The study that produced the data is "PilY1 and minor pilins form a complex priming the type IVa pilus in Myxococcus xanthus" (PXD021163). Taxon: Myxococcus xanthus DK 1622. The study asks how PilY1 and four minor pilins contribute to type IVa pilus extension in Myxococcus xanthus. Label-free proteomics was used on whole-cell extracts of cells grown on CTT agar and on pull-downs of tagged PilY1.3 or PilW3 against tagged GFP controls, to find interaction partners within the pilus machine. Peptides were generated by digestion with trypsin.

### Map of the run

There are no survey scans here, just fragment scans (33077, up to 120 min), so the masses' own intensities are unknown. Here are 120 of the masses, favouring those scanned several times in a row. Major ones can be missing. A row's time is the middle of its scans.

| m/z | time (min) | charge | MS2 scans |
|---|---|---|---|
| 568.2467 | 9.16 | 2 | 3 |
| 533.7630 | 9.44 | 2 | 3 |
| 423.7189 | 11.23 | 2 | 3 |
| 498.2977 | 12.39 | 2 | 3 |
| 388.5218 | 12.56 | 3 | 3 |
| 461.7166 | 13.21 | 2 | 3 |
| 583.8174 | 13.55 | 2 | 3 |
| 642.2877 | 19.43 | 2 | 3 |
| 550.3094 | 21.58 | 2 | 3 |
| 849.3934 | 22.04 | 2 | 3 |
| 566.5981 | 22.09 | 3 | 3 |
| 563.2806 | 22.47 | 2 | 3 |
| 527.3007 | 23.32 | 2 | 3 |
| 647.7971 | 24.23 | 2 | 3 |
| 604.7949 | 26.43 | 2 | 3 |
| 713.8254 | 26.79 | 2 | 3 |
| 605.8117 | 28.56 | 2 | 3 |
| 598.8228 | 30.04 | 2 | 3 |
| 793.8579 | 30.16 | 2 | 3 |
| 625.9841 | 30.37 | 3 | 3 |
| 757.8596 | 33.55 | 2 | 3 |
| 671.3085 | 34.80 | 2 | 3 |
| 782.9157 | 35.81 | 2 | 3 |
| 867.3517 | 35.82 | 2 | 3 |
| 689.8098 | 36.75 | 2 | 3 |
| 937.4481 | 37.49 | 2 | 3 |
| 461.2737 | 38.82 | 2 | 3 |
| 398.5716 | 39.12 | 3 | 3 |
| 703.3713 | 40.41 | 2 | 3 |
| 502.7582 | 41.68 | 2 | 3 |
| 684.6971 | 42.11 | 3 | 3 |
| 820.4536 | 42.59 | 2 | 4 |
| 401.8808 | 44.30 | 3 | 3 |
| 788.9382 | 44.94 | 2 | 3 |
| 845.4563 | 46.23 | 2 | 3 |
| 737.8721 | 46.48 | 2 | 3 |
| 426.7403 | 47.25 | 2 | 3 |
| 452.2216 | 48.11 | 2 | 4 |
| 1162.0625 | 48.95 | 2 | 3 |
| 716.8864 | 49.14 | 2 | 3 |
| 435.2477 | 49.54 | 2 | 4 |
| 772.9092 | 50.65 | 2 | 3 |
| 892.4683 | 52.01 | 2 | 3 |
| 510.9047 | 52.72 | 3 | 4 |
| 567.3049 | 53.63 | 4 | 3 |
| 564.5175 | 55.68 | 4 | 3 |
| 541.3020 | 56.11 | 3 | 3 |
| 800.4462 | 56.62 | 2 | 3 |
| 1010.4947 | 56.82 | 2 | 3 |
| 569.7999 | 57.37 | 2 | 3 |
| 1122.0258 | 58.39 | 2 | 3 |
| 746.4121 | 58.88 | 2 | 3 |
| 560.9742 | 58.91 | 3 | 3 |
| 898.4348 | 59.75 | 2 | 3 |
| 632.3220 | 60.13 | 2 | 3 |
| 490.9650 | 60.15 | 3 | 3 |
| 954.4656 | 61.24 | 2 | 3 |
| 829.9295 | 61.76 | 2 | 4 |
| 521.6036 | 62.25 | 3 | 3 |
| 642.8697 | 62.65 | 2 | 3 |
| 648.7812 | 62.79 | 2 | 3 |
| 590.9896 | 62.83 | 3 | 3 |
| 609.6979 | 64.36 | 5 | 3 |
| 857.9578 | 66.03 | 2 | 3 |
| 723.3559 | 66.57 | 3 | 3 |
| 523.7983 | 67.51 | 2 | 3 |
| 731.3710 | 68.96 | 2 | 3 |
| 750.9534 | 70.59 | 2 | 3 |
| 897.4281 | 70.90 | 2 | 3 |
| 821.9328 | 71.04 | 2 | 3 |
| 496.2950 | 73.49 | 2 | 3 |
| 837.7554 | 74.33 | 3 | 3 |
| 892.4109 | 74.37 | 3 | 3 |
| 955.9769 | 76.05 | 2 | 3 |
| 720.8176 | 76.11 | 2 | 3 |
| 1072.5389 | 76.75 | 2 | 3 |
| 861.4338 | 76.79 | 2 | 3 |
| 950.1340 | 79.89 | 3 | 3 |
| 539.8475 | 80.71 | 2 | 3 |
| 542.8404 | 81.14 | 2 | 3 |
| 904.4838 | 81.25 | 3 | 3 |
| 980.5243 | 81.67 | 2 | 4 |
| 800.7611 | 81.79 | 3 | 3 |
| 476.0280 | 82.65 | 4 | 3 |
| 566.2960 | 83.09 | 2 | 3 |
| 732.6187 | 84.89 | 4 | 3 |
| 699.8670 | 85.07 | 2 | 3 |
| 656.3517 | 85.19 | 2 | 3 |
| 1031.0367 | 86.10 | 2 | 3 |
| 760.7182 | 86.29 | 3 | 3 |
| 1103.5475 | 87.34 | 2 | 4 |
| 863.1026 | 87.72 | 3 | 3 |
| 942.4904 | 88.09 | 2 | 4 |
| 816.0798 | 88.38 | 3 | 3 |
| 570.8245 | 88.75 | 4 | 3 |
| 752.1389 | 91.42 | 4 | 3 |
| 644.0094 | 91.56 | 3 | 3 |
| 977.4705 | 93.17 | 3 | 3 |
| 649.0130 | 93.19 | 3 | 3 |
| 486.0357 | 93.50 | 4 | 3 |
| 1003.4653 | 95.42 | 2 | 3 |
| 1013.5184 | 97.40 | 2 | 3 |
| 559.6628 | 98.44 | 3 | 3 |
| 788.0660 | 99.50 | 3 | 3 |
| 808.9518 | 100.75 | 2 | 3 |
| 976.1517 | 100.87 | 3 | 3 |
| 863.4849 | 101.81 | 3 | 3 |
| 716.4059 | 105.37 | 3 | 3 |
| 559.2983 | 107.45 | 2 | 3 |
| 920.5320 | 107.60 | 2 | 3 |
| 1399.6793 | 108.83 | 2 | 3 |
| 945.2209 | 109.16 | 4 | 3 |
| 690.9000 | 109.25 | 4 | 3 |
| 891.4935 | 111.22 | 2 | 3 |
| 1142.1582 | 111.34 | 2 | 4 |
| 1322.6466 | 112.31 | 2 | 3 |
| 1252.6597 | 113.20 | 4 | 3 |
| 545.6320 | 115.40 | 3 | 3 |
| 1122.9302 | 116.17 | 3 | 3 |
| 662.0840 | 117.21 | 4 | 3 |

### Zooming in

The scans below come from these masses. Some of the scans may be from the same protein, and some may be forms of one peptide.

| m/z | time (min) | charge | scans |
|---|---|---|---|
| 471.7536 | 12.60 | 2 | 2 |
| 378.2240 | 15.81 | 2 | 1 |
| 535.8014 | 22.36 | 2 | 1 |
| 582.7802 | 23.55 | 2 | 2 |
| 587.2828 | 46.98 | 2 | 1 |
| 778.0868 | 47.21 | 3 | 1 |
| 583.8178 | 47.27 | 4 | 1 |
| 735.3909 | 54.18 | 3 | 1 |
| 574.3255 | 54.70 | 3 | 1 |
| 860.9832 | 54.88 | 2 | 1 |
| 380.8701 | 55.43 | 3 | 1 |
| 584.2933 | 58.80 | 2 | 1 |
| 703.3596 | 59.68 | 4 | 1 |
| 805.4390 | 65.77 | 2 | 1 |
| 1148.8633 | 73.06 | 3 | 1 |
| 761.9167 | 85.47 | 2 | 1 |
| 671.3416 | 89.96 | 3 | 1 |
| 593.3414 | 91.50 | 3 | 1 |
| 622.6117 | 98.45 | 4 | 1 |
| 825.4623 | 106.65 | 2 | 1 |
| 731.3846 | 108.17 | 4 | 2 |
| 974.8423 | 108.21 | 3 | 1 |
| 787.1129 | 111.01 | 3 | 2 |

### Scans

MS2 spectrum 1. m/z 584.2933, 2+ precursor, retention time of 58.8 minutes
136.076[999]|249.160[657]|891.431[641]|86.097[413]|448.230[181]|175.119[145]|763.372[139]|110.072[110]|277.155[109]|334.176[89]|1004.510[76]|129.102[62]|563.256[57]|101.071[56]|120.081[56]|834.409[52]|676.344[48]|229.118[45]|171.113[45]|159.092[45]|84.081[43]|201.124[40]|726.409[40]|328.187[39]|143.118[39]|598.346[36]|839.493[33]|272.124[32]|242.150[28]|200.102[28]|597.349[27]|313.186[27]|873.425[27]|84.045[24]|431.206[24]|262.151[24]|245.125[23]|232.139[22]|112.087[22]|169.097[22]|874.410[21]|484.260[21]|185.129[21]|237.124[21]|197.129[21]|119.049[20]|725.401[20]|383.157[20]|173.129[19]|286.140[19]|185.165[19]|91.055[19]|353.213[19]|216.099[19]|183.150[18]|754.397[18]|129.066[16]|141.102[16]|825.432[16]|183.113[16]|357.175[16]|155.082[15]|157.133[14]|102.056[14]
Candidate: YLGASLDWSR
Assignment confidence: 99%
What each peak is: 86.097 = immonium L/I; 101.071 = internal-GA-CO; 112.087 = immonium R-NH3; 129.066 = internal-GA; 136.076 = immonium Y; 143.118 = internal-LG-CO; 159.092 = immonium W; 171.113 = internal-LG; 173.129 = internal-SL-CO; 175.119 = y1; 183.113 = internal-SL-H2O; 201.124 = internal-SL; 216.099 = internal-GAS; 229.118 = internal-LD; 242.150 = internal-LGA; 245.125 = y2-NH3; 249.160 = a2; 262.151 = y2; 277.155 = b2; 334.176 = b3; 431.206 = y3-NH3; 448.230 = y3; 563.256 = y4; 676.344 = y5; 763.372 = y6; 834.409 = y7; 873.425 = y8-H2O; 874.410 = y8-NH3; 891.431 = y8; 1004.510 = y9

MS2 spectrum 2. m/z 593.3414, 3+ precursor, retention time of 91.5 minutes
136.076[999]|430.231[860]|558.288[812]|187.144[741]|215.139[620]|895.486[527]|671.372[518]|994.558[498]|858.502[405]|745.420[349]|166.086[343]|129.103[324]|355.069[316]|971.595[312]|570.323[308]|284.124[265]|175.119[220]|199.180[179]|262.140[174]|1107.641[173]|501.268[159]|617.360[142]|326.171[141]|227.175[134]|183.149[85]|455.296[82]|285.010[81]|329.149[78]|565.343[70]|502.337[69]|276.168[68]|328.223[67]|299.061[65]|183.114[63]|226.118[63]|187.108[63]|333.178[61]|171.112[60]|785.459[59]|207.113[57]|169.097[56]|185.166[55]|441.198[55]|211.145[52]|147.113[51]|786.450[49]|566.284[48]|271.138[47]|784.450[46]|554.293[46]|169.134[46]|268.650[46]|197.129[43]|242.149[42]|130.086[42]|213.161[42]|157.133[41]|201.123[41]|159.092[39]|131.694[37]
Candidate: KNVIDPLDVILGAPADK
Assignment confidence: 99%
What each peak is: 129.103 = y1-H2O; 130.086 = y1-NH3; 147.113 = y1; 226.118 = b2-NH3; 242.149 = internal-LGA; 262.140 = y2; 271.138 = y6-NH3^2+; 284.124 = internal-PAD; 326.171 = internal-IDP; 333.178 = y3; 430.231 = y4; 441.198 = internal-DPLD; 455.296 = b4; 501.268 = y5; 558.288 = y6; 570.323 = b5; 671.372 = y7; 784.450 = y8; 895.486 = b8; 994.558 = b9; 1107.641 = b10

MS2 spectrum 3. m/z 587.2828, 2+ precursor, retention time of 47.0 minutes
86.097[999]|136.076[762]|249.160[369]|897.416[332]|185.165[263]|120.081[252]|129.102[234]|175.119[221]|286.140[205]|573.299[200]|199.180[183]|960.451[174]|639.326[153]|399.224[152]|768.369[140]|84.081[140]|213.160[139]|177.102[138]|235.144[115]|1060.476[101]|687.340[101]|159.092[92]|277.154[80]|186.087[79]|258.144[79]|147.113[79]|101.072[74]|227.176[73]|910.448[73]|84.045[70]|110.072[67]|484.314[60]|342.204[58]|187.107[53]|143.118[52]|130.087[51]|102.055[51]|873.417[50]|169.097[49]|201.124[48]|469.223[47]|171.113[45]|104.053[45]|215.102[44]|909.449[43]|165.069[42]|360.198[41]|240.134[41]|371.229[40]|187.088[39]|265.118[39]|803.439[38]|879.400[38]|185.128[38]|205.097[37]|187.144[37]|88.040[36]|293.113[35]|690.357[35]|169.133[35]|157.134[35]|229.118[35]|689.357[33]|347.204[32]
Candidate: LYEEGLMYR
Assignment confidence: 99%
What each peak is: 84.045 = immonium E-H2O; 86.097 = immonium L/I; 102.055 = immonium E; 104.053 = immonium M; 136.076 = immonium Y; 143.118 = internal-GL-CO; 171.113 = internal-GL; 175.119 = y1; 249.160 = a2; 265.118 = internal-YE-CO; 277.154 = b2; 293.113 = internal-YE; 469.223 = y3; 639.326 = y5; 687.340 = b6-H2O; 768.369 = y6; 879.400 = y7-H2O; 897.416 = y7; 1060.476 = y8

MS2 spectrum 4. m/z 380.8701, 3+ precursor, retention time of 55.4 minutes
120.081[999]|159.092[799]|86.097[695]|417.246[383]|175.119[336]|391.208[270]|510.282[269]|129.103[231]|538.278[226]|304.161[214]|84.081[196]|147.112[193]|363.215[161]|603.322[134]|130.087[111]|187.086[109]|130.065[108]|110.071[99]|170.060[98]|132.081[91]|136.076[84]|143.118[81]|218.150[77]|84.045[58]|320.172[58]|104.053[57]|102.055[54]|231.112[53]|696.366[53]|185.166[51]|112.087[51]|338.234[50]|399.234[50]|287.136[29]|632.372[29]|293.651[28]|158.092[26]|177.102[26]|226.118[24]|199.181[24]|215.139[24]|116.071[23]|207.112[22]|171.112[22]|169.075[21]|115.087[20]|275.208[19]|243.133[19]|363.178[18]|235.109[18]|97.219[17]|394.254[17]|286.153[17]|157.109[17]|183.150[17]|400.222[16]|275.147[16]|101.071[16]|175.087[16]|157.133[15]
Candidate: RYAFWLER
Assignment confidence: 99%
What each peak is: 84.045 = immonium E-H2O; 86.097 = immonium L/I; 102.055 = immonium E; 112.087 = immonium R-NH3; 120.081 = immonium F; 136.076 = immonium Y; 157.109 = y1-H2O; 158.092 = y1-NH3; 159.092 = immonium W; 175.119 = y1; 207.112 = internal-YA-CO; 215.139 = internal-LE-CO; 235.109 = internal-YA; 243.133 = internal-LE; 286.153 = y2-H2O; 287.136 = y2-NH3; 293.651 = y4-NH3^2+; 304.161 = y2; 320.172 = b2; 363.215 = a3; 391.208 = b3; 399.234 = y3-H2O; 400.222 = y3-NH3; 417.246 = y3; 510.282 = a4; 538.278 = b4; 603.322 = y4

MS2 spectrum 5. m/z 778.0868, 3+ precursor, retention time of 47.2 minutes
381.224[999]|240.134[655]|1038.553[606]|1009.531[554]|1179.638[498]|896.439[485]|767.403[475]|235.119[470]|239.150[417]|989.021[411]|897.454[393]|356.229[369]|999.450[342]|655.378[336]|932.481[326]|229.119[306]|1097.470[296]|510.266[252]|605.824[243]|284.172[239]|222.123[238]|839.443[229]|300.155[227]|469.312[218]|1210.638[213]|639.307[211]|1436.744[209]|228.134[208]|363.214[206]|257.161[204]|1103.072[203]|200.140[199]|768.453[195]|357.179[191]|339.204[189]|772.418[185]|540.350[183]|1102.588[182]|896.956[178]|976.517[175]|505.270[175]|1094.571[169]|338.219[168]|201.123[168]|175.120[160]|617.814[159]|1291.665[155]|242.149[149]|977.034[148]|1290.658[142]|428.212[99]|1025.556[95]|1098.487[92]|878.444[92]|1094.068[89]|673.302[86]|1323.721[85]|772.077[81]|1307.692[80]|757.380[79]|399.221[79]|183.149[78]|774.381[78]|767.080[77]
Candidate: KQVLADLQEQGLLEKEEPHK
Assignment confidence: 99%
What each peak is: 200.140 = internal-QV-CO; 201.123 = internal-DL-CO; 228.134 = internal-QV; 229.119 = internal-DL; 235.119 = internal-PH; 239.150 = b2-H2O; 240.134 = b2-NH3; 242.149 = internal-LQ; 257.161 = b2; 284.172 = y2; 300.155 = internal-LAD; 338.219 = b3-H2O; 339.204 = b3-NH3; 356.229 = b3; 357.179 = internal-DLQ; 363.214 = y3-H2O; 381.224 = y3; 399.221 = internal-VLAD; 428.212 = internal-ADLQ; 469.312 = b4; 505.270 = y8^2+; 510.266 = y4; 540.350 = b5; 605.824 = b11^2+; 639.307 = y5; 655.378 = b6; 767.403 = y6; 768.453 = b7; 772.077 = precursor-H2O^3+; 772.418 = precursor-NH3^3+; 774.381 = y13-NH3^2+; 839.443 = y14^2+; 878.444 = y7-H2O; 896.439 = y7; 896.956 = y15^2+; 932.481 = y16^2+; 976.517 = b17^2+; 989.021 = y17^2+; 1009.531 = y8; 1025.556 = b9; 1038.553 = y18^2+; 1094.068 = y19-NH3^2+; 1094.571 = y19-NH3^2+ isotope; 1102.588 = y19^2+; 1179.638 = y10; 1210.638 = b11; 1290.658 = y11-NH3; 1291.665 = y11-NH3 isotope; 1307.692 = y11; 1323.721 = b12; 1436.744 = y12

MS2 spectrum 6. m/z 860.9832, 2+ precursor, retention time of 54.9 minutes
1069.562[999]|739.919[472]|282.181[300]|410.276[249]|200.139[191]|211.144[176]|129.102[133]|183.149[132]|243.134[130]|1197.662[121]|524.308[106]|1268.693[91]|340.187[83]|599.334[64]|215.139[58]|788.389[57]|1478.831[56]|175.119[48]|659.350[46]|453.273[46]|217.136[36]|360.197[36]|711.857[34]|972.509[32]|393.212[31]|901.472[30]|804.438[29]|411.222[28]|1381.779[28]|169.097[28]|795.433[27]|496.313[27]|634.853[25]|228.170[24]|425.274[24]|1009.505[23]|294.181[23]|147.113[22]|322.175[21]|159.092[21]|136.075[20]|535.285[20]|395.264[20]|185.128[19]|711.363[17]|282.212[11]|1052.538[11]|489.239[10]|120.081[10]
Candidate: IEPLAKPAIEAVEQGR
Assignment confidence: 99%
What each peak is: 169.097 = internal-PA; 175.119 = y1; 183.149 = internal-PL-CO; 185.128 = internal-LA; 200.139 = internal-AK; 211.144 = internal-PL; 215.139 = a2; 243.134 = b2; 282.181 = internal-PLA; 322.175 = b3-H2O; 340.187 = b3; 360.197 = y3; 410.276 = internal-PLAK; 411.222 = internal-EPLA; 425.274 = a4; 453.273 = b4; 489.239 = y4; 496.313 = a5; 524.308 = b5; 535.285 = y10^2+; 599.334 = y11^2+; 634.853 = y12^2+; 659.350 = y6; 739.919 = y14^2+; 788.389 = y7; 795.433 = y15-H2O^2+; 804.438 = y15^2+; 901.472 = y8; 972.509 = y9; 1052.538 = y10-NH3; 1069.562 = y10; 1197.662 = y11; 1268.693 = y12; 1381.779 = y13; 1478.831 = y14

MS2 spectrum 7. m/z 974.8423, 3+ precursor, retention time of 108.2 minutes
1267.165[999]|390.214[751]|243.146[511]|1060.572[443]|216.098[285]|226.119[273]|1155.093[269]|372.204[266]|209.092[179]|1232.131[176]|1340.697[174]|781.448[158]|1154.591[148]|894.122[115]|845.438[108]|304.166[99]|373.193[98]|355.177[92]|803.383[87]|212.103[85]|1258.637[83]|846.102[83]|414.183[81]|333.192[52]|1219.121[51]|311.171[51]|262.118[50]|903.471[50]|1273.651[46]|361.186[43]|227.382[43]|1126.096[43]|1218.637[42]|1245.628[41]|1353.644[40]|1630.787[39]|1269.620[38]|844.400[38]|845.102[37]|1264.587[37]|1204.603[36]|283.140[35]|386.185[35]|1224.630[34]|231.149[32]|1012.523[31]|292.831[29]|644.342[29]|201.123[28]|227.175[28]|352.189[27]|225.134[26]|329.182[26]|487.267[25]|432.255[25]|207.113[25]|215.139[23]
Candidate: NKFPQGMPAFGADALRFTLASLTQQGR
Assignment confidence: 90%
What each peak is: 201.123 = internal-SL; 215.139 = internal-TL; 225.134 = b2-H2O; 226.119 = b2-NH3; 243.146 = b2; 283.140 = internal-PQG; 372.204 = b3-H2O; 373.193 = b3-NH3; 390.214 = b3; 414.183 = internal-PQGM; 487.267 = b4; 781.448 = y14^2+; 803.383 = b7; 845.102 = y24^3+; 845.438 = y24^3+ isotope; 1060.572 = y20^2+; 1126.096 = y21^2+; 1154.591 = y22^2+; 1155.093 = y22^2+ isotope; 1218.637 = y23^2+; 1258.637 = y24-NH3^2+; 1267.165 = y24^2+; 1273.651 = b24-NH3^2+; 1340.697 = y25^2+

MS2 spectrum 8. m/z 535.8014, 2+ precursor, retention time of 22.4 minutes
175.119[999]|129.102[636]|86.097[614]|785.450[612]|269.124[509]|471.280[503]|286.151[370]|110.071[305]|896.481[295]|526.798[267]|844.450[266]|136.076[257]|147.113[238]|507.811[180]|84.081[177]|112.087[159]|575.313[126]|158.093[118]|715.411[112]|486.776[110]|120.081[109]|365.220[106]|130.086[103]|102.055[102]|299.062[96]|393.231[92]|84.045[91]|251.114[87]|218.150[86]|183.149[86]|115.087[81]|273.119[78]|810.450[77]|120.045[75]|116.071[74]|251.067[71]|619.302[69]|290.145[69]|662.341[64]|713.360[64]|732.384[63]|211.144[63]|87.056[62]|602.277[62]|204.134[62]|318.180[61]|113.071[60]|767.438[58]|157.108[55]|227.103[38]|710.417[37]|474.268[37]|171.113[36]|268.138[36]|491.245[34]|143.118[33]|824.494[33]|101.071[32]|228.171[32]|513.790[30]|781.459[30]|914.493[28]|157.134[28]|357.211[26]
Candidate: ERPLTLADR
Assignment confidence: 99%
What each peak is: 84.045 = immonium E-H2O; 86.097 = immonium L/I; 102.055 = a1; 112.087 = immonium R-NH3; 157.108 = y1-H2O; 158.093 = y1-NH3; 175.119 = y1; 183.149 = internal-PL-CO; 211.144 = internal-PL; 268.138 = b2-H2O; 269.124 = b2-NH3; 273.119 = y2-NH3; 286.151 = b2; 290.145 = y2; 393.231 = y7^2+; 471.280 = y8^2+; 474.268 = y4; 526.798 = precursor-H2O^2+; 575.313 = y5; 710.417 = b6; 767.438 = y7-H2O; 781.459 = b7; 785.450 = y7; 896.481 = b8

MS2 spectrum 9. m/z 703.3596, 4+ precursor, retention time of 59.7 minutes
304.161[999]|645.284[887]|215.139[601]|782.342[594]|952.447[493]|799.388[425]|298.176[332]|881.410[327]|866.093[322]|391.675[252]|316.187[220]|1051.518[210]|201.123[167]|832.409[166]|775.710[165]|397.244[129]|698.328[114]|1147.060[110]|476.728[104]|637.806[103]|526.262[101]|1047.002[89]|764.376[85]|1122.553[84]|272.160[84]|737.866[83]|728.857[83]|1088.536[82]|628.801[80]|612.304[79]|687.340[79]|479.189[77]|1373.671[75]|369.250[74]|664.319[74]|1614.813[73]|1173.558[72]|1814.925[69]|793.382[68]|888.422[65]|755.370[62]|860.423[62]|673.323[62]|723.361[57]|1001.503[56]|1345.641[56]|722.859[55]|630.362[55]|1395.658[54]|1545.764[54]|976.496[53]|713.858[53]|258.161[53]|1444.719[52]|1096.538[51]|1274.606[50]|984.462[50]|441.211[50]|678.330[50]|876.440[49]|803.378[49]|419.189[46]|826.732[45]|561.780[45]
Candidate: TLTVATTRPETMLGDTAVAVHPEDER
Assignment confidence: 90%
What each peak is: 201.123 = internal-TV; 215.139 = b2; 272.160 = internal-TVA; 298.176 = b3-H2O; 304.161 = y2; 316.187 = b3; 391.675 = y6^2+; 397.244 = b4-H2O; 419.189 = y3; 441.211 = y7^2+; 476.728 = y8^2+; 479.189 = internal-HPED; 526.262 = y9^2+; 561.780 = y10^2+; 612.304 = y11^2+; 645.284 = y5; 698.328 = y13^2+; 775.710 = y21^3+; 782.342 = y6; 799.388 = y22^3+; 832.409 = y23^3+; 866.093 = y24^3+; 881.410 = y7; 952.447 = y8; 1051.518 = y9; 1122.553 = y10; 1395.658 = y13

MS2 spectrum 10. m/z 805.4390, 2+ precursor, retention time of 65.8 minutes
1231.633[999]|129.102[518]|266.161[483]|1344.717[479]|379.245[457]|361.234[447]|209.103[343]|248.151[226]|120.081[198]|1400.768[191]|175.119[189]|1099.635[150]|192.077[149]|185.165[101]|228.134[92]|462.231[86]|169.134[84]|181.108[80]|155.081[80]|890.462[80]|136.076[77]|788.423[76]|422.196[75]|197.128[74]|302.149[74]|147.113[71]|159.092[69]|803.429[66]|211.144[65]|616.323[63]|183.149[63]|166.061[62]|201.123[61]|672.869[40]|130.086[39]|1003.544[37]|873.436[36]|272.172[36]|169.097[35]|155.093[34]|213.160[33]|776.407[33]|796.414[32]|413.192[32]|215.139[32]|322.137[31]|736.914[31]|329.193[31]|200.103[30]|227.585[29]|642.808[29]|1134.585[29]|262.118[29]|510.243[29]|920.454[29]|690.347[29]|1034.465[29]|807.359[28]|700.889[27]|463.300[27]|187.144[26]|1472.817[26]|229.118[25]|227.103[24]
Candidate: HKLPMLSILDESAR
Assignment confidence: 99%
What each peak is: 175.119 = y1; 183.149 = internal-LP-CO; 201.123 = internal-LS; 211.144 = internal-LP; 229.118 = internal-LD; 248.151 = b2-H2O; 266.161 = b2; 361.234 = b3-H2O; 379.245 = b3; 462.231 = y4; 616.323 = y11^2+; 672.869 = y12^2+; 690.347 = y6; 736.914 = y13^2+; 803.429 = y7; 873.436 = y8-NH3; 890.462 = y8; 1003.544 = y9; 1134.585 = y10; 1231.633 = y11; 1344.717 = y12; 1472.817 = y13

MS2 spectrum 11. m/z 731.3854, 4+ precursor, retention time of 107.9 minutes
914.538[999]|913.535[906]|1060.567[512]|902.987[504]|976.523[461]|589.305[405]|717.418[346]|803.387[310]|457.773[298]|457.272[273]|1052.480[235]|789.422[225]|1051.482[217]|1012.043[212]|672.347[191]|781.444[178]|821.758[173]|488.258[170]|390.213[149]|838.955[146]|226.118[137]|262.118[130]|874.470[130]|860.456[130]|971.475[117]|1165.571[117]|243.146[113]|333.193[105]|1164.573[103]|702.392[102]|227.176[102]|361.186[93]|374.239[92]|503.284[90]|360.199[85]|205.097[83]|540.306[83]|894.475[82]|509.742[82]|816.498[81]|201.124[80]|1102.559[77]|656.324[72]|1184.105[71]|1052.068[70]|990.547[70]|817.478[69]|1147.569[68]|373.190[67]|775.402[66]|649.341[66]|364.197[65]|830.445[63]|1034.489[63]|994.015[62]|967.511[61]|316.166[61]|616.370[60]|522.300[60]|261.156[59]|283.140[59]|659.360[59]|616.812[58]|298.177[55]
The same neutral mass as scan 7, at another charge and at about the same time. Recurring here: that scan's b2, b3, b7, y14^2+ and y20^2+.
Candidate: NKFPQGMPAFGADALRFTLASLTQQGR
Assignment confidence: 99%
What each peak is: 201.124 = internal-SL; 205.097 = internal-FG; 226.118 = b2-NH3; 243.146 = b2; 283.140 = internal-PQG; 316.166 = internal-PAF; 360.199 = y3; 373.190 = b3-NH3; 390.213 = b3; 488.258 = y4; 589.305 = y5; 672.347 = b6; 702.392 = y6; 781.444 = y14^2+; 789.422 = y7; 803.387 = b7; 830.445 = y15-NH3^2+; 838.955 = y15^2+; 860.456 = y8; 874.470 = y16^2+; 894.475 = y17-NH3^2+; 902.987 = y17^2+; 967.511 = y18-H2O^2+; 971.475 = b9; 976.523 = y18^2+; 1012.043 = y19^2+; 1060.567 = y20^2+; 1102.559 = b21-NH3^2+

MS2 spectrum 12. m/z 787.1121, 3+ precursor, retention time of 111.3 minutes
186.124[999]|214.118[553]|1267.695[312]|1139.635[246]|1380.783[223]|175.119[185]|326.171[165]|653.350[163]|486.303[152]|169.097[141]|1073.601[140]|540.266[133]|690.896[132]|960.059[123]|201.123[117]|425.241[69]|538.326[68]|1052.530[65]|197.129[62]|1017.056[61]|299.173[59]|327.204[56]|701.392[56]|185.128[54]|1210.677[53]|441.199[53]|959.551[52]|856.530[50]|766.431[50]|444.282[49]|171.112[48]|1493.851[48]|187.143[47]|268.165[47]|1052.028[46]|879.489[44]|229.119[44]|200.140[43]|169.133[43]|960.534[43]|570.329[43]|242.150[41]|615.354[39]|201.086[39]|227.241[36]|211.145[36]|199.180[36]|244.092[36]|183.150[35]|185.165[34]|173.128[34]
Candidate: NVIDPLDVILGAPADKLEPTLR
Assignment confidence: 99%
What each peak is: 169.097 = internal-AP; 171.112 = internal-LG; 175.119 = y1; 183.150 = internal-PL-CO; 186.124 = a2; 201.123 = internal-ID-CO; 211.145 = internal-PL; 214.118 = b2; 229.119 = internal-ID; 242.150 = internal-LGA; 299.173 = y5-H2O^2+; 326.171 = internal-IDP; 327.204 = b3; 425.241 = internal-VIDP; 441.199 = internal-DPLD; 486.303 = y4; 538.326 = internal-PLDVI; 570.329 = y10^2+; 615.354 = y5; 690.896 = y13^2+; 856.530 = y7; 959.551 = y18^2+; 1017.056 = y19^2+; 1073.601 = y20^2+; 1139.635 = y10; 1210.677 = y11; 1267.695 = y12; 1380.783 = y13; 1493.851 = y14

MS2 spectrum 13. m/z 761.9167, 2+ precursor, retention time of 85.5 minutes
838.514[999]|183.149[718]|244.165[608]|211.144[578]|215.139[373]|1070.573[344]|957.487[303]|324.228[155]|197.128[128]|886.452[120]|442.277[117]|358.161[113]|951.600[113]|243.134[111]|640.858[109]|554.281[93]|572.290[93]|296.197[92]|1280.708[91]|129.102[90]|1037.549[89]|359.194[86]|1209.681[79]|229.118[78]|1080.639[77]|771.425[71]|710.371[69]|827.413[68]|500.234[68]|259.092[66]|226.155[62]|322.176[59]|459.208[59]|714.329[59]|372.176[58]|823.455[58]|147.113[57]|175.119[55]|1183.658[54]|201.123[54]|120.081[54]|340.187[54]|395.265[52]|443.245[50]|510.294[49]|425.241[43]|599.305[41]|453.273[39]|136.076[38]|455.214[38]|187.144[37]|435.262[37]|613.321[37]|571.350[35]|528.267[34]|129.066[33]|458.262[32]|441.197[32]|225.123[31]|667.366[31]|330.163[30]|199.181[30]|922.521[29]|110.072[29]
Candidate: EIPIIADAELVDPK
Assignment confidence: 90%
What each peak is: 129.102 = y1-H2O; 147.113 = y1; 215.139 = a2; 225.123 = b2-H2O; 226.155 = y2-H2O; 243.134 = b2; 244.165 = y2; 322.176 = b3-H2O; 324.228 = internal-IPI; 340.187 = b3; 359.194 = y3; 395.265 = internal-PIIA; 425.241 = internal-LVDP; 435.262 = b4-H2O; 453.273 = b4; 458.262 = y4; 510.294 = internal-PIIAD; 571.350 = y5; 640.858 = y12^2+; 771.425 = y7; 823.455 = b8; 886.452 = y8; 957.487 = y9; 1070.573 = y10; 1183.658 = y11; 1280.708 = y12
Apparently also in the isolation window: LTVEEIPSLVPVAR (2+), giving 175.119 = y1; 442.277 = y4; 572.290 = b5; 838.514 = y8; 951.600 = y9; 1080.639 = y10; 1209.681 = y11

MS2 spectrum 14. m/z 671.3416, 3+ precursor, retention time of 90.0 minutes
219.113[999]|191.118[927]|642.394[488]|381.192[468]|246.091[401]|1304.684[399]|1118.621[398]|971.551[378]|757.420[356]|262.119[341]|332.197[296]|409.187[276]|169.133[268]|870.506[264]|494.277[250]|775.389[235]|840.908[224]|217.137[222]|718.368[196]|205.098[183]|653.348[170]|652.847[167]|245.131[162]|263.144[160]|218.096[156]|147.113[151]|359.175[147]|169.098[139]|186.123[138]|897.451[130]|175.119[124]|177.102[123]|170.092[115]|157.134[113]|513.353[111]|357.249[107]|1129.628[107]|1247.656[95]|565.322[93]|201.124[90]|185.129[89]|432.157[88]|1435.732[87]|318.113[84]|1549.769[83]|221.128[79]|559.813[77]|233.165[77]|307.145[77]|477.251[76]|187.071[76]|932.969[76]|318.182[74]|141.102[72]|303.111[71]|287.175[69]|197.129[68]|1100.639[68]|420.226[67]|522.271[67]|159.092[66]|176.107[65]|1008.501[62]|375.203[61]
Candidate: FALMNMGEFTLDERPLK
Assignment confidence: 90%
What each peak is: 147.113 = y1; 157.134 = internal-AL-CO; 185.129 = internal-AL; 187.071 = internal-GE; 191.118 = a2; 217.137 = internal-LM-CO; 218.096 = internal-MN-CO; 219.113 = b2; 245.131 = internal-LM; 246.091 = internal-MN; 303.111 = internal-NMG; 318.113 = internal-MGE; 332.197 = b3; 357.249 = y3; 359.175 = internal-LMN; 432.157 = internal-NMGE; 513.353 = y4; 559.813 = y9^2+; 642.394 = y5; 652.847 = y11^2+; 653.348 = y11^2+ isotope; 718.368 = y12^2+; 757.420 = y6; 775.389 = y13^2+; 840.908 = y14^2+; 870.506 = y7; 897.451 = y15^2+; 932.969 = y16^2+; 971.551 = y8; 1118.621 = y9; 1247.656 = y10; 1304.684 = y11; 1435.732 = y12; 1549.769 = y13

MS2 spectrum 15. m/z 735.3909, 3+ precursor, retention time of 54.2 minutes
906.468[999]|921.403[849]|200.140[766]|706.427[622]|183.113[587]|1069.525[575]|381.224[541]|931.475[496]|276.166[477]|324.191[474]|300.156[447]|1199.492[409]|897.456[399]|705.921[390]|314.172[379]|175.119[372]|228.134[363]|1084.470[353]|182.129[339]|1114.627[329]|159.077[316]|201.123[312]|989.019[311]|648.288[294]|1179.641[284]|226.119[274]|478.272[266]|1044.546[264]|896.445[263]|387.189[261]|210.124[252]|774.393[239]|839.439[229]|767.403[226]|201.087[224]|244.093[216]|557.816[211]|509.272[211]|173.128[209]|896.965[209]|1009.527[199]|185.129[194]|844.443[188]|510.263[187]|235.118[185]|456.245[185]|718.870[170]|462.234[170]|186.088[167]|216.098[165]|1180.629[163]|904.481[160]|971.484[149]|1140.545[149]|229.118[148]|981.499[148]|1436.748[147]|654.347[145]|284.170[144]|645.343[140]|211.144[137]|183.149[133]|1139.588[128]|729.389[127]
Against scan 5, the neutral mass is about 128.09 Da lighter. Recurring here: scan 5's y6, y7, y8, y10, y12, y14^2+, y15^2+ and y17^2+. Moved by the same mass: that scan's b3 to 228.134 (b2 here), b9 to 897.456 (b8 here).
Candidate: QVLADLQEQGLLEKEEPHK
Assignment confidence: 99%
What each peak is: 200.140 = a2; 210.124 = b2-H2O; 228.134 = b2; 284.170 = y2; 300.156 = internal-LAD; 324.191 = b3-NH3; 381.224 = y3; 387.189 = internal-EKE; 509.272 = b5-H2O; 510.263 = y4; 645.343 = y11-H2O^2+; 654.347 = y11^2+; 718.870 = y12^2+; 729.389 = precursor-H2O^3+; 767.403 = y6; 774.393 = y13-NH3^2+; 839.439 = y14^2+; 896.445 = y7; 896.965 = y15^2+; 897.456 = b8; 989.019 = y17^2+; 1009.527 = y8; 1179.641 = y10; 1436.748 = y12

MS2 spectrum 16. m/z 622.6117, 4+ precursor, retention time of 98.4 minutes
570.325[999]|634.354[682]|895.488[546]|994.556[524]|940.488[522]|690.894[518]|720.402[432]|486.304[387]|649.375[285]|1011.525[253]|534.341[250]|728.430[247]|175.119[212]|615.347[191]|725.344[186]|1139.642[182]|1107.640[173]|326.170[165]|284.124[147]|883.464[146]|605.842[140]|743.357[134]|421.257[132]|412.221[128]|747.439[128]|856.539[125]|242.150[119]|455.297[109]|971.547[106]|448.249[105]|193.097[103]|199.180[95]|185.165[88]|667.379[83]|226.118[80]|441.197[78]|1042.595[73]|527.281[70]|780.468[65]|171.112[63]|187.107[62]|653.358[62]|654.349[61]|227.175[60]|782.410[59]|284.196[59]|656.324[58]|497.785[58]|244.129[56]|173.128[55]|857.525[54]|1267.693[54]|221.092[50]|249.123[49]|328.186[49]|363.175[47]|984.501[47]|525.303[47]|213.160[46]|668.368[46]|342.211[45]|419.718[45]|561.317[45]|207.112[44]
Against scan 12, the neutral mass is about 128.10 Da heavier. Recurring here: that scan's y1, y4, y5, y10, y12 and y13^2+. Shifted by that mass: that scan's b3 to 455.297 (b4 here).
Candidate: KNVIDPLDVILGAPADKLEPTLR
Assignment confidence: 99%
What each peak is: 171.112 = internal-LG; 175.119 = y1; 185.165 = internal-VI-CO; 199.180 = internal-IL-CO; 213.160 = internal-VI; 226.118 = b2-NH3; 227.175 = internal-IL; 244.129 = internal-DK; 284.124 = internal-PAD; 284.196 = internal-ILG; 326.170 = internal-IDP; 328.186 = internal-VID; 342.211 = b3; 412.221 = internal-PADK; 441.197 = internal-DPLD; 448.249 = b8^2+; 455.297 = b4; 486.304 = y4; 497.785 = b9^2+; 525.303 = internal-PADKL; 561.317 = y10-H2O^2+; 570.325 = b5; 605.842 = y11^2+; 615.347 = y5; 634.354 = y12^2+; 654.349 = internal-PADKLE; 667.379 = b6; 690.894 = y13^2+; 728.430 = y6; 747.439 = y14^2+; 780.468 = b7; 895.488 = b8; 971.547 = y8; 994.556 = b9; 1042.595 = y9; 1107.640 = b10; 1139.642 = y10; 1267.693 = y12
Apparently also in the isolation window: IQEGVESLAGYADIFVR (3+), giving 242.150 = b2; 421.257 = y3; 527.281 = b5; 534.341 = y4; 656.324 = b6; 720.402 = y6; 743.357 = b7; 883.464 = y7; 940.488 = y8; 984.501 = b10; 1011.525 = y9

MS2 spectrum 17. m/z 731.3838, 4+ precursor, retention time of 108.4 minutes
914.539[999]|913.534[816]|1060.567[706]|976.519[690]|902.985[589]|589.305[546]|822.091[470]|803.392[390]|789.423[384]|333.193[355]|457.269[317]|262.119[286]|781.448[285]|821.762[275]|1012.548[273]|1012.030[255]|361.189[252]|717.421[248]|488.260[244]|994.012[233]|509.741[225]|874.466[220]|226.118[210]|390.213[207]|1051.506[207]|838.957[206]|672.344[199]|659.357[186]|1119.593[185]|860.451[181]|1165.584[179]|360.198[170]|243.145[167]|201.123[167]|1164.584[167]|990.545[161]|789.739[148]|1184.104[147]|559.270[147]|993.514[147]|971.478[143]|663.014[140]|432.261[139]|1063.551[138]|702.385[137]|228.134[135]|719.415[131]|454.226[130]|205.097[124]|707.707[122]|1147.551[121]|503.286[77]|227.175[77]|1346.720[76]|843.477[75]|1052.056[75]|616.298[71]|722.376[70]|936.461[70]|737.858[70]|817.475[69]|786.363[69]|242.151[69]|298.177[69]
Same neutral mass as scan 7, in a different charge state and at about the same time. Recurring here: scan 7's b2, b3, b7, y14^2+ and y20^2+.
Candidate: NKFPQGMPAFGADALRFTLASLTQQGR
Assignment confidence: 99%
What each peak is: 201.123 = internal-SL; 205.097 = internal-FG; 226.118 = b2-NH3; 243.145 = b2; 360.198 = y3; 390.213 = b3; 488.260 = y4; 589.305 = y5; 672.344 = b6; 702.385 = y6; 781.448 = y14^2+; 786.363 = b7-NH3; 789.423 = y7; 803.392 = b7; 838.957 = y15^2+; 860.451 = y8; 874.466 = y16^2+; 902.985 = y17^2+; 971.478 = b9; 976.519 = y18^2+; 1012.030 = y19^2+; 1052.056 = y20-NH3^2+; 1060.567 = y20^2+

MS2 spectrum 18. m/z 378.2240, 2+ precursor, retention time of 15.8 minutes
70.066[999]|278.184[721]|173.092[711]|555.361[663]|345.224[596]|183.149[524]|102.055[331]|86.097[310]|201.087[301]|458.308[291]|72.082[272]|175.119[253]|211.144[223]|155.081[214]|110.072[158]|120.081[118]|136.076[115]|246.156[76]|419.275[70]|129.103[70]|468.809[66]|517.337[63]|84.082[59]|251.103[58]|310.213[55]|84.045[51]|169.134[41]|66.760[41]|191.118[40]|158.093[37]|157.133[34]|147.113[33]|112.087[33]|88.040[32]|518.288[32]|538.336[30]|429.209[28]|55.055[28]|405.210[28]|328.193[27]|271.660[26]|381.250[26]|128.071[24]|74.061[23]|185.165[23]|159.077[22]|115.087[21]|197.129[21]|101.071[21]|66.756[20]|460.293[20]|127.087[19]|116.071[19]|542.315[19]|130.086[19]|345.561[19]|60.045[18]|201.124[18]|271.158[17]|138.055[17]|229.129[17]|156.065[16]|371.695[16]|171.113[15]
Candidate: AEPIVAR
Assignment confidence: 99%
What each peak is: 70.066 = immonium P; 72.082 = immonium V; 84.045 = immonium E-H2O; 86.097 = immonium L/I; 102.055 = immonium E; 112.087 = immonium R-NH3; 158.093 = y1-NH3; 171.113 = internal-VA; 173.092 = a2; 175.119 = y1; 183.149 = internal-PI-CO; 201.087 = b2; 211.144 = internal-PI; 229.129 = y2-NH3; 246.156 = y2; 278.184 = y5^2+; 310.213 = internal-PIV; 345.224 = y3; 381.250 = internal-PIVA; 458.308 = y4; 538.336 = y5-NH3; 555.361 = y5

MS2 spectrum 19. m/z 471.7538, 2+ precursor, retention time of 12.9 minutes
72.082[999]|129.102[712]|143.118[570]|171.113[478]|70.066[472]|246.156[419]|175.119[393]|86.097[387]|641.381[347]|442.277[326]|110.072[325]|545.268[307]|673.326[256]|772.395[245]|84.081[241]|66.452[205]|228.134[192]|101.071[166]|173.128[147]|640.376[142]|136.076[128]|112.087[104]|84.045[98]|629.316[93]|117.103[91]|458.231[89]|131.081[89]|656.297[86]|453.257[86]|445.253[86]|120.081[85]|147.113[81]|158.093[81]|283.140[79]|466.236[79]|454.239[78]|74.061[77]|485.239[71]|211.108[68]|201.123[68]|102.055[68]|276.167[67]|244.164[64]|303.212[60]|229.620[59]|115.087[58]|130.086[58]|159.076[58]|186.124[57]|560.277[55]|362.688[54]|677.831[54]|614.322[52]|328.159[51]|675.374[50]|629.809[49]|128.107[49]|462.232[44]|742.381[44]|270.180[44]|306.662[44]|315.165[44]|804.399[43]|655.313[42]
Candidate: AVVQSPDAR
Assignment confidence: 99%
What each peak is: 70.066 = immonium P; 72.082 = immonium V; 84.045 = immonium Q-NH3; 101.071 = immonium Q; 112.087 = immonium R-NH3; 143.118 = a2; 158.093 = y1-NH3; 171.113 = b2; 175.119 = y1; 228.134 = internal-VQ; 229.620 = y4^2+; 246.156 = y2; 270.180 = b3; 315.165 = internal-VQS; 328.159 = y6-H2O^2+; 458.231 = y4; 545.268 = y5; 655.313 = y6-H2O; 656.297 = y6-NH3; 673.326 = y6; 772.395 = y7

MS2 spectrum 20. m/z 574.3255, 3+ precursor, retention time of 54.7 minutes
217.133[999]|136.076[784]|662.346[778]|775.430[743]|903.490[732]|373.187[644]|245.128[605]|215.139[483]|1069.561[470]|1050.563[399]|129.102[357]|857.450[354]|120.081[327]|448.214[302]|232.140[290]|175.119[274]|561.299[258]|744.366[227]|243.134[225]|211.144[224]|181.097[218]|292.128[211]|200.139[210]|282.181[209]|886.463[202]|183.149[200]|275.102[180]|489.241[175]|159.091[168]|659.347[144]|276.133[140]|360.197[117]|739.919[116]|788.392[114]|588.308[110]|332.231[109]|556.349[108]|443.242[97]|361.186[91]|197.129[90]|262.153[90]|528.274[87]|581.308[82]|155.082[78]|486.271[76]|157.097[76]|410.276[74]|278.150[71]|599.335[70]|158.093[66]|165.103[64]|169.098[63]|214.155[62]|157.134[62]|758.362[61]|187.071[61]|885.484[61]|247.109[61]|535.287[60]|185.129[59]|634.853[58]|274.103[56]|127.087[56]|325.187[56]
Same neutral mass as scan 6, in a different charge state and at about the same time. Shared peaks include scan 6's y4, y6, y7, y10, y10^2+, y11^2+, y12^2+ and y14^2+.
Candidate: IEPLAKPAIEAVEQGR
Assignment confidence: 99%
What each peak is: 158.093 = y1-NH3; 175.119 = y1; 215.139 = a2; 232.140 = y2; 243.134 = b2; 245.128 = y4^2+; 282.181 = internal-PLA; 360.197 = y3; 410.276 = internal-PLAK; 489.241 = y4; 535.287 = y10^2+; 588.308 = y5; 599.335 = y11^2+; 634.853 = y12^2+; 659.347 = y6; 739.919 = y14^2+; 788.392 = y7; 1069.561 = y10

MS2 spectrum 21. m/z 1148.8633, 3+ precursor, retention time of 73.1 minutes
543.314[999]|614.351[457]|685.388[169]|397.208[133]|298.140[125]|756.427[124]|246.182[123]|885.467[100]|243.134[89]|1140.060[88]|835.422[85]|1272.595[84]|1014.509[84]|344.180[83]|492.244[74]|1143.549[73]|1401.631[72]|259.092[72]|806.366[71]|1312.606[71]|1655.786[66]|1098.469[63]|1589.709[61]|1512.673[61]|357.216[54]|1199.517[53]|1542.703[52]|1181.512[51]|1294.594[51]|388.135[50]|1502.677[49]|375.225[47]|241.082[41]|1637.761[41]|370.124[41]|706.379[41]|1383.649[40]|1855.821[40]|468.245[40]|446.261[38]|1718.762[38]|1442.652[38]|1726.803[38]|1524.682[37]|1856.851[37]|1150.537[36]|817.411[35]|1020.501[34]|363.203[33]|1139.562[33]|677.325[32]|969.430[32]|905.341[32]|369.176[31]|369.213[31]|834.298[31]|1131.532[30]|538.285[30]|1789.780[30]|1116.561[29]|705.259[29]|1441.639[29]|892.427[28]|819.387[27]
Candidate: LETPPPAEGGAEYETLAESTEEEEEAAAPAEVK
Assignment confidence: 99%
What each peak is: 241.082 = internal-EE-H2O; 243.134 = b2; 246.182 = y2; 259.092 = internal-EE; 298.140 = internal-PAE; 344.180 = b3; 357.216 = y3-H2O; 363.203 = internal-PPPA; 369.176 = internal-APAE; 370.124 = internal-EEE-H2O; 375.225 = y3; 388.135 = internal-EEE; 397.208 = internal-PAEV; 446.261 = y4; 492.244 = internal-PPPAE; 538.285 = b5; 543.314 = y5; 614.351 = y6; 685.388 = y7; 706.379 = b7; 756.427 = y8; 817.411 = b8-H2O; 835.422 = b8; 885.467 = y9; 1014.509 = y10; 1020.501 = b11; 1131.532 = b12-H2O; 1143.549 = y11; 1272.595 = y12; 1294.594 = b13-H2O; 1312.606 = b13; 1401.631 = y13; 1441.639 = b14; 1442.652 = b14 isotope; 1502.677 = y14; 1524.682 = b15-H2O; 1542.703 = b15; 1589.709 = y15; 1637.761 = b16-H2O; 1655.786 = b16; 1718.762 = y16; 1726.803 = b17; 1789.780 = y17

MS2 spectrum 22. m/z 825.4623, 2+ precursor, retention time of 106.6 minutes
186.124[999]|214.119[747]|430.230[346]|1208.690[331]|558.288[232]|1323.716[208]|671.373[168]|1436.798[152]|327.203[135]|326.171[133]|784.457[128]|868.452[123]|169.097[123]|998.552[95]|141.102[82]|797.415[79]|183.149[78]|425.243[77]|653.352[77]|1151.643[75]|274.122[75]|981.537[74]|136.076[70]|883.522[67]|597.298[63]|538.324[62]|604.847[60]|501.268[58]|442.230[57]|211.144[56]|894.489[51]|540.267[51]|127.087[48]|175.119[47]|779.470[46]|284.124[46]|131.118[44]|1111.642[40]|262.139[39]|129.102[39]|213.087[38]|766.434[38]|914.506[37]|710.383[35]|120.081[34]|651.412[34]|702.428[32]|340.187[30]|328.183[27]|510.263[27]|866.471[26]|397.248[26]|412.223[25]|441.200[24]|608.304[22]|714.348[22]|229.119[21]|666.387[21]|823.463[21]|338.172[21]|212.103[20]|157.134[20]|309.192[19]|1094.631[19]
Compared with scan 2, the neutral mass is about 128.09 Da lighter. The peaks in common include that scan's y2, y4, y5, y6, y7 and y8. Shifted by that mass: that scan's b4 to 327.203 (b3 here), b5 to 442.230 (b4 here).
Candidate: NVIDPLDVILGAPADK
Assignment confidence: 99%
What each peak is: 129.102 = y1-H2O; 141.102 = internal-AP-CO; 169.097 = internal-AP; 183.149 = internal-PL-CO; 186.124 = a2; 211.144 = internal-PL; 213.087 = internal-DP; 214.119 = b2; 229.119 = internal-ID; 262.139 = y2; 284.124 = internal-PAD; 309.192 = b3-H2O; 326.171 = internal-IDP; 327.203 = b3; 412.223 = y4-H2O; 425.243 = internal-VIDP; 430.230 = y4; 441.200 = internal-DPLD; 442.230 = b4; 501.268 = y5; 538.324 = internal-PLDVI; 558.288 = y6; 604.847 = y12^2+; 651.412 = internal-PLDVIL; 671.373 = y7; 710.383 = y14-NH3^2+; 784.457 = y8; 883.522 = y9; 998.552 = y10; 1111.642 = y11; 1208.690 = y12; 1323.716 = y13; 1436.798 = y14
Apparently also in the isolation window: IC(cam)PIETPEGPNIGLIASLSTYAR (3+), giving 175.119 = y1; 274.122 = b2; 597.298 = y5; 714.348 = b6; 797.415 = y7; 868.452 = y8; 981.537 = y9; 1151.643 = y11

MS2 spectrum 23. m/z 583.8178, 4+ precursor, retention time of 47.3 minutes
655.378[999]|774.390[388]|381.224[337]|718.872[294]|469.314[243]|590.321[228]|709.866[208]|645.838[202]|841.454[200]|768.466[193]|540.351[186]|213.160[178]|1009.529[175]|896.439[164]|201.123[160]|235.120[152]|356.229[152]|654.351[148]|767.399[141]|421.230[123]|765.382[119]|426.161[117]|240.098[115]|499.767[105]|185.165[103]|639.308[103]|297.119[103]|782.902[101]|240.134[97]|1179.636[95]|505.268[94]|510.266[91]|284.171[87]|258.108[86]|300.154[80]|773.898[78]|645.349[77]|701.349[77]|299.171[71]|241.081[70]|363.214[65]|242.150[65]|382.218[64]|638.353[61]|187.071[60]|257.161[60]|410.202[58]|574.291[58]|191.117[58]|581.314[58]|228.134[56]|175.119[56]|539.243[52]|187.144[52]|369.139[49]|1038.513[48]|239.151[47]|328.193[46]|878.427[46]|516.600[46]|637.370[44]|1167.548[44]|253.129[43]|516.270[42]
Same neutral mass as scan 5, at another charge and at about the same time. Shared peaks include scan 5's y3, y4, y5, y6, y7, y8, y8^2+ and y10.
Candidate: KQVLADLQEQGLLEKEEPHK
Assignment confidence: 99%
What each peak is: 185.165 = internal-VL-CO; 187.071 = internal-AD; 191.117 = y3^2+; 213.160 = internal-VL; 228.134 = internal-QV; 235.120 = internal-PH; 239.151 = b2-H2O; 240.098 = internal-QE-H2O; 240.134 = b2-NH3; 242.150 = internal-LQ; 257.161 = b2; 258.108 = internal-QE; 284.171 = y2; 299.171 = internal-QGL; 300.154 = internal-LAD; 328.193 = b6^2+; 356.229 = b3; 363.214 = y3-H2O; 381.224 = y3; 469.314 = b4; 505.268 = y8^2+; 510.266 = y4; 540.351 = b5; 581.314 = y10-H2O^2+; 590.321 = y10^2+; 637.370 = b6-H2O; 638.353 = b6-NH3; 639.308 = y5; 645.349 = y11-H2O^2+; 645.838 = y11-NH3^2+; 654.351 = y11^2+; 655.378 = b6; 709.866 = y12-H2O^2+; 718.872 = y12^2+; 767.399 = y6; 768.466 = b7; 773.898 = y13-H2O^2+; 774.390 = y13-NH3^2+; 782.902 = y13^2+; 896.439 = y7; 1009.529 = y8; 1179.636 = y10

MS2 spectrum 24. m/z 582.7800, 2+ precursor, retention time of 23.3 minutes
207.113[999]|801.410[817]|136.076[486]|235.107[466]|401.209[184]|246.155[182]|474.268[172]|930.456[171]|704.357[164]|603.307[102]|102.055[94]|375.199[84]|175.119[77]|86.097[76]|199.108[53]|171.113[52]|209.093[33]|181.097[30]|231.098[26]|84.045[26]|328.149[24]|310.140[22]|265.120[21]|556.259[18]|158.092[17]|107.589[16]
Candidate: AYEPTEVEAR
Assignment confidence: 99%
What each peak is: 84.045 = immonium E-H2O; 102.055 = immonium E; 136.076 = immonium Y; 158.092 = y1-NH3; 171.113 = internal-PT-CO; 175.119 = y1; 181.097 = internal-PT-H2O; 199.108 = internal-PT; 207.113 = a2; 231.098 = internal-TE; 235.107 = b2; 246.155 = y2; 310.140 = internal-EPT-H2O; 328.149 = internal-EPT; 375.199 = y3; 401.209 = y7^2+; 474.268 = y4; 556.259 = internal-PTEVE; 603.307 = y5; 704.357 = y6; 801.410 = y7; 930.456 = y8

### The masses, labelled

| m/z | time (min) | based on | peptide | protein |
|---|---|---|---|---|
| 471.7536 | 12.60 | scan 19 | AVVQSPDAR | valS |
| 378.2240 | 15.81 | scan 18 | AEPIVAR | valS |
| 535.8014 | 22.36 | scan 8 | ERPLTLADR | valS |
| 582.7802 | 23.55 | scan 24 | AYEPTEVEAR | valS |
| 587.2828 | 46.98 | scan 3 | LYEEGLMYR | valS |
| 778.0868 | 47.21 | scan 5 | KQVLADLQEQGLLEKEEPHK | valS |
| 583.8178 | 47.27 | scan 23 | KQVLADLQEQGLLEKEEPHK | valS |
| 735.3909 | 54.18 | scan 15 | QVLADLQEQGLLEKEEPHK | valS |
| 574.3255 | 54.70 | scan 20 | IEPLAKPAIEAVEQGR | valS |
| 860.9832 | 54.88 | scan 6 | IEPLAKPAIEAVEQGR | valS |
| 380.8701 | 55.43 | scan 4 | RYAFWLER | valS |
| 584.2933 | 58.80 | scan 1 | YLGASLDWSR | valS |
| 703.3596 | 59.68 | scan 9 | TLTVATTRPETMLGDTAVAVHPEDER | valS |
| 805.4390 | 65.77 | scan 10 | HKLPMLSILDESAR | valS |
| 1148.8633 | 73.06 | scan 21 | LETPPPAEGGAEYETLAESTEEEEEAAAPAEVK | valS |
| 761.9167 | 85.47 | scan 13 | EIPIIADAELVDPK | valS |
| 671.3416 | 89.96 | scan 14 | FALMNMGEFTLDERPLK | valS |
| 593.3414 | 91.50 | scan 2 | KNVIDPLDVILGAPADK | valS |
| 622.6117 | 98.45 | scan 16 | KNVIDPLDVILGAPADKLEPTLR | valS |
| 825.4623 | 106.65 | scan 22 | NVIDPLDVILGAPADK | valS |
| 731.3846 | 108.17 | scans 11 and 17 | NKFPQGMPAFGADALRFTLASLTQQGR | valS |
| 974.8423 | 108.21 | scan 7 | NKFPQGMPAFGADALRFTLASLTQQGR | valS |
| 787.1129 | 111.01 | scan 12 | NVIDPLDVILGAPADKLEPTLR | valS |

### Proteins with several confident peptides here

- Scans 1, 2, 3, 4, 5, 6, 7, 8, 9, 10, 11, 12, 13, 14, 15, 16, 17, 18, 19, 20, 21, 22, 23 and 24: 20 peptides of Valine--tRNA ligase (valS, Q1D3Z2). These scans cover residues 10-27, 137-146, 166-174, 216-241, 258-271, 294-307, 325-344, 369-384, 453-459, 561-610, 635-660, 807-815 and 979-1011 of its 1306 residues.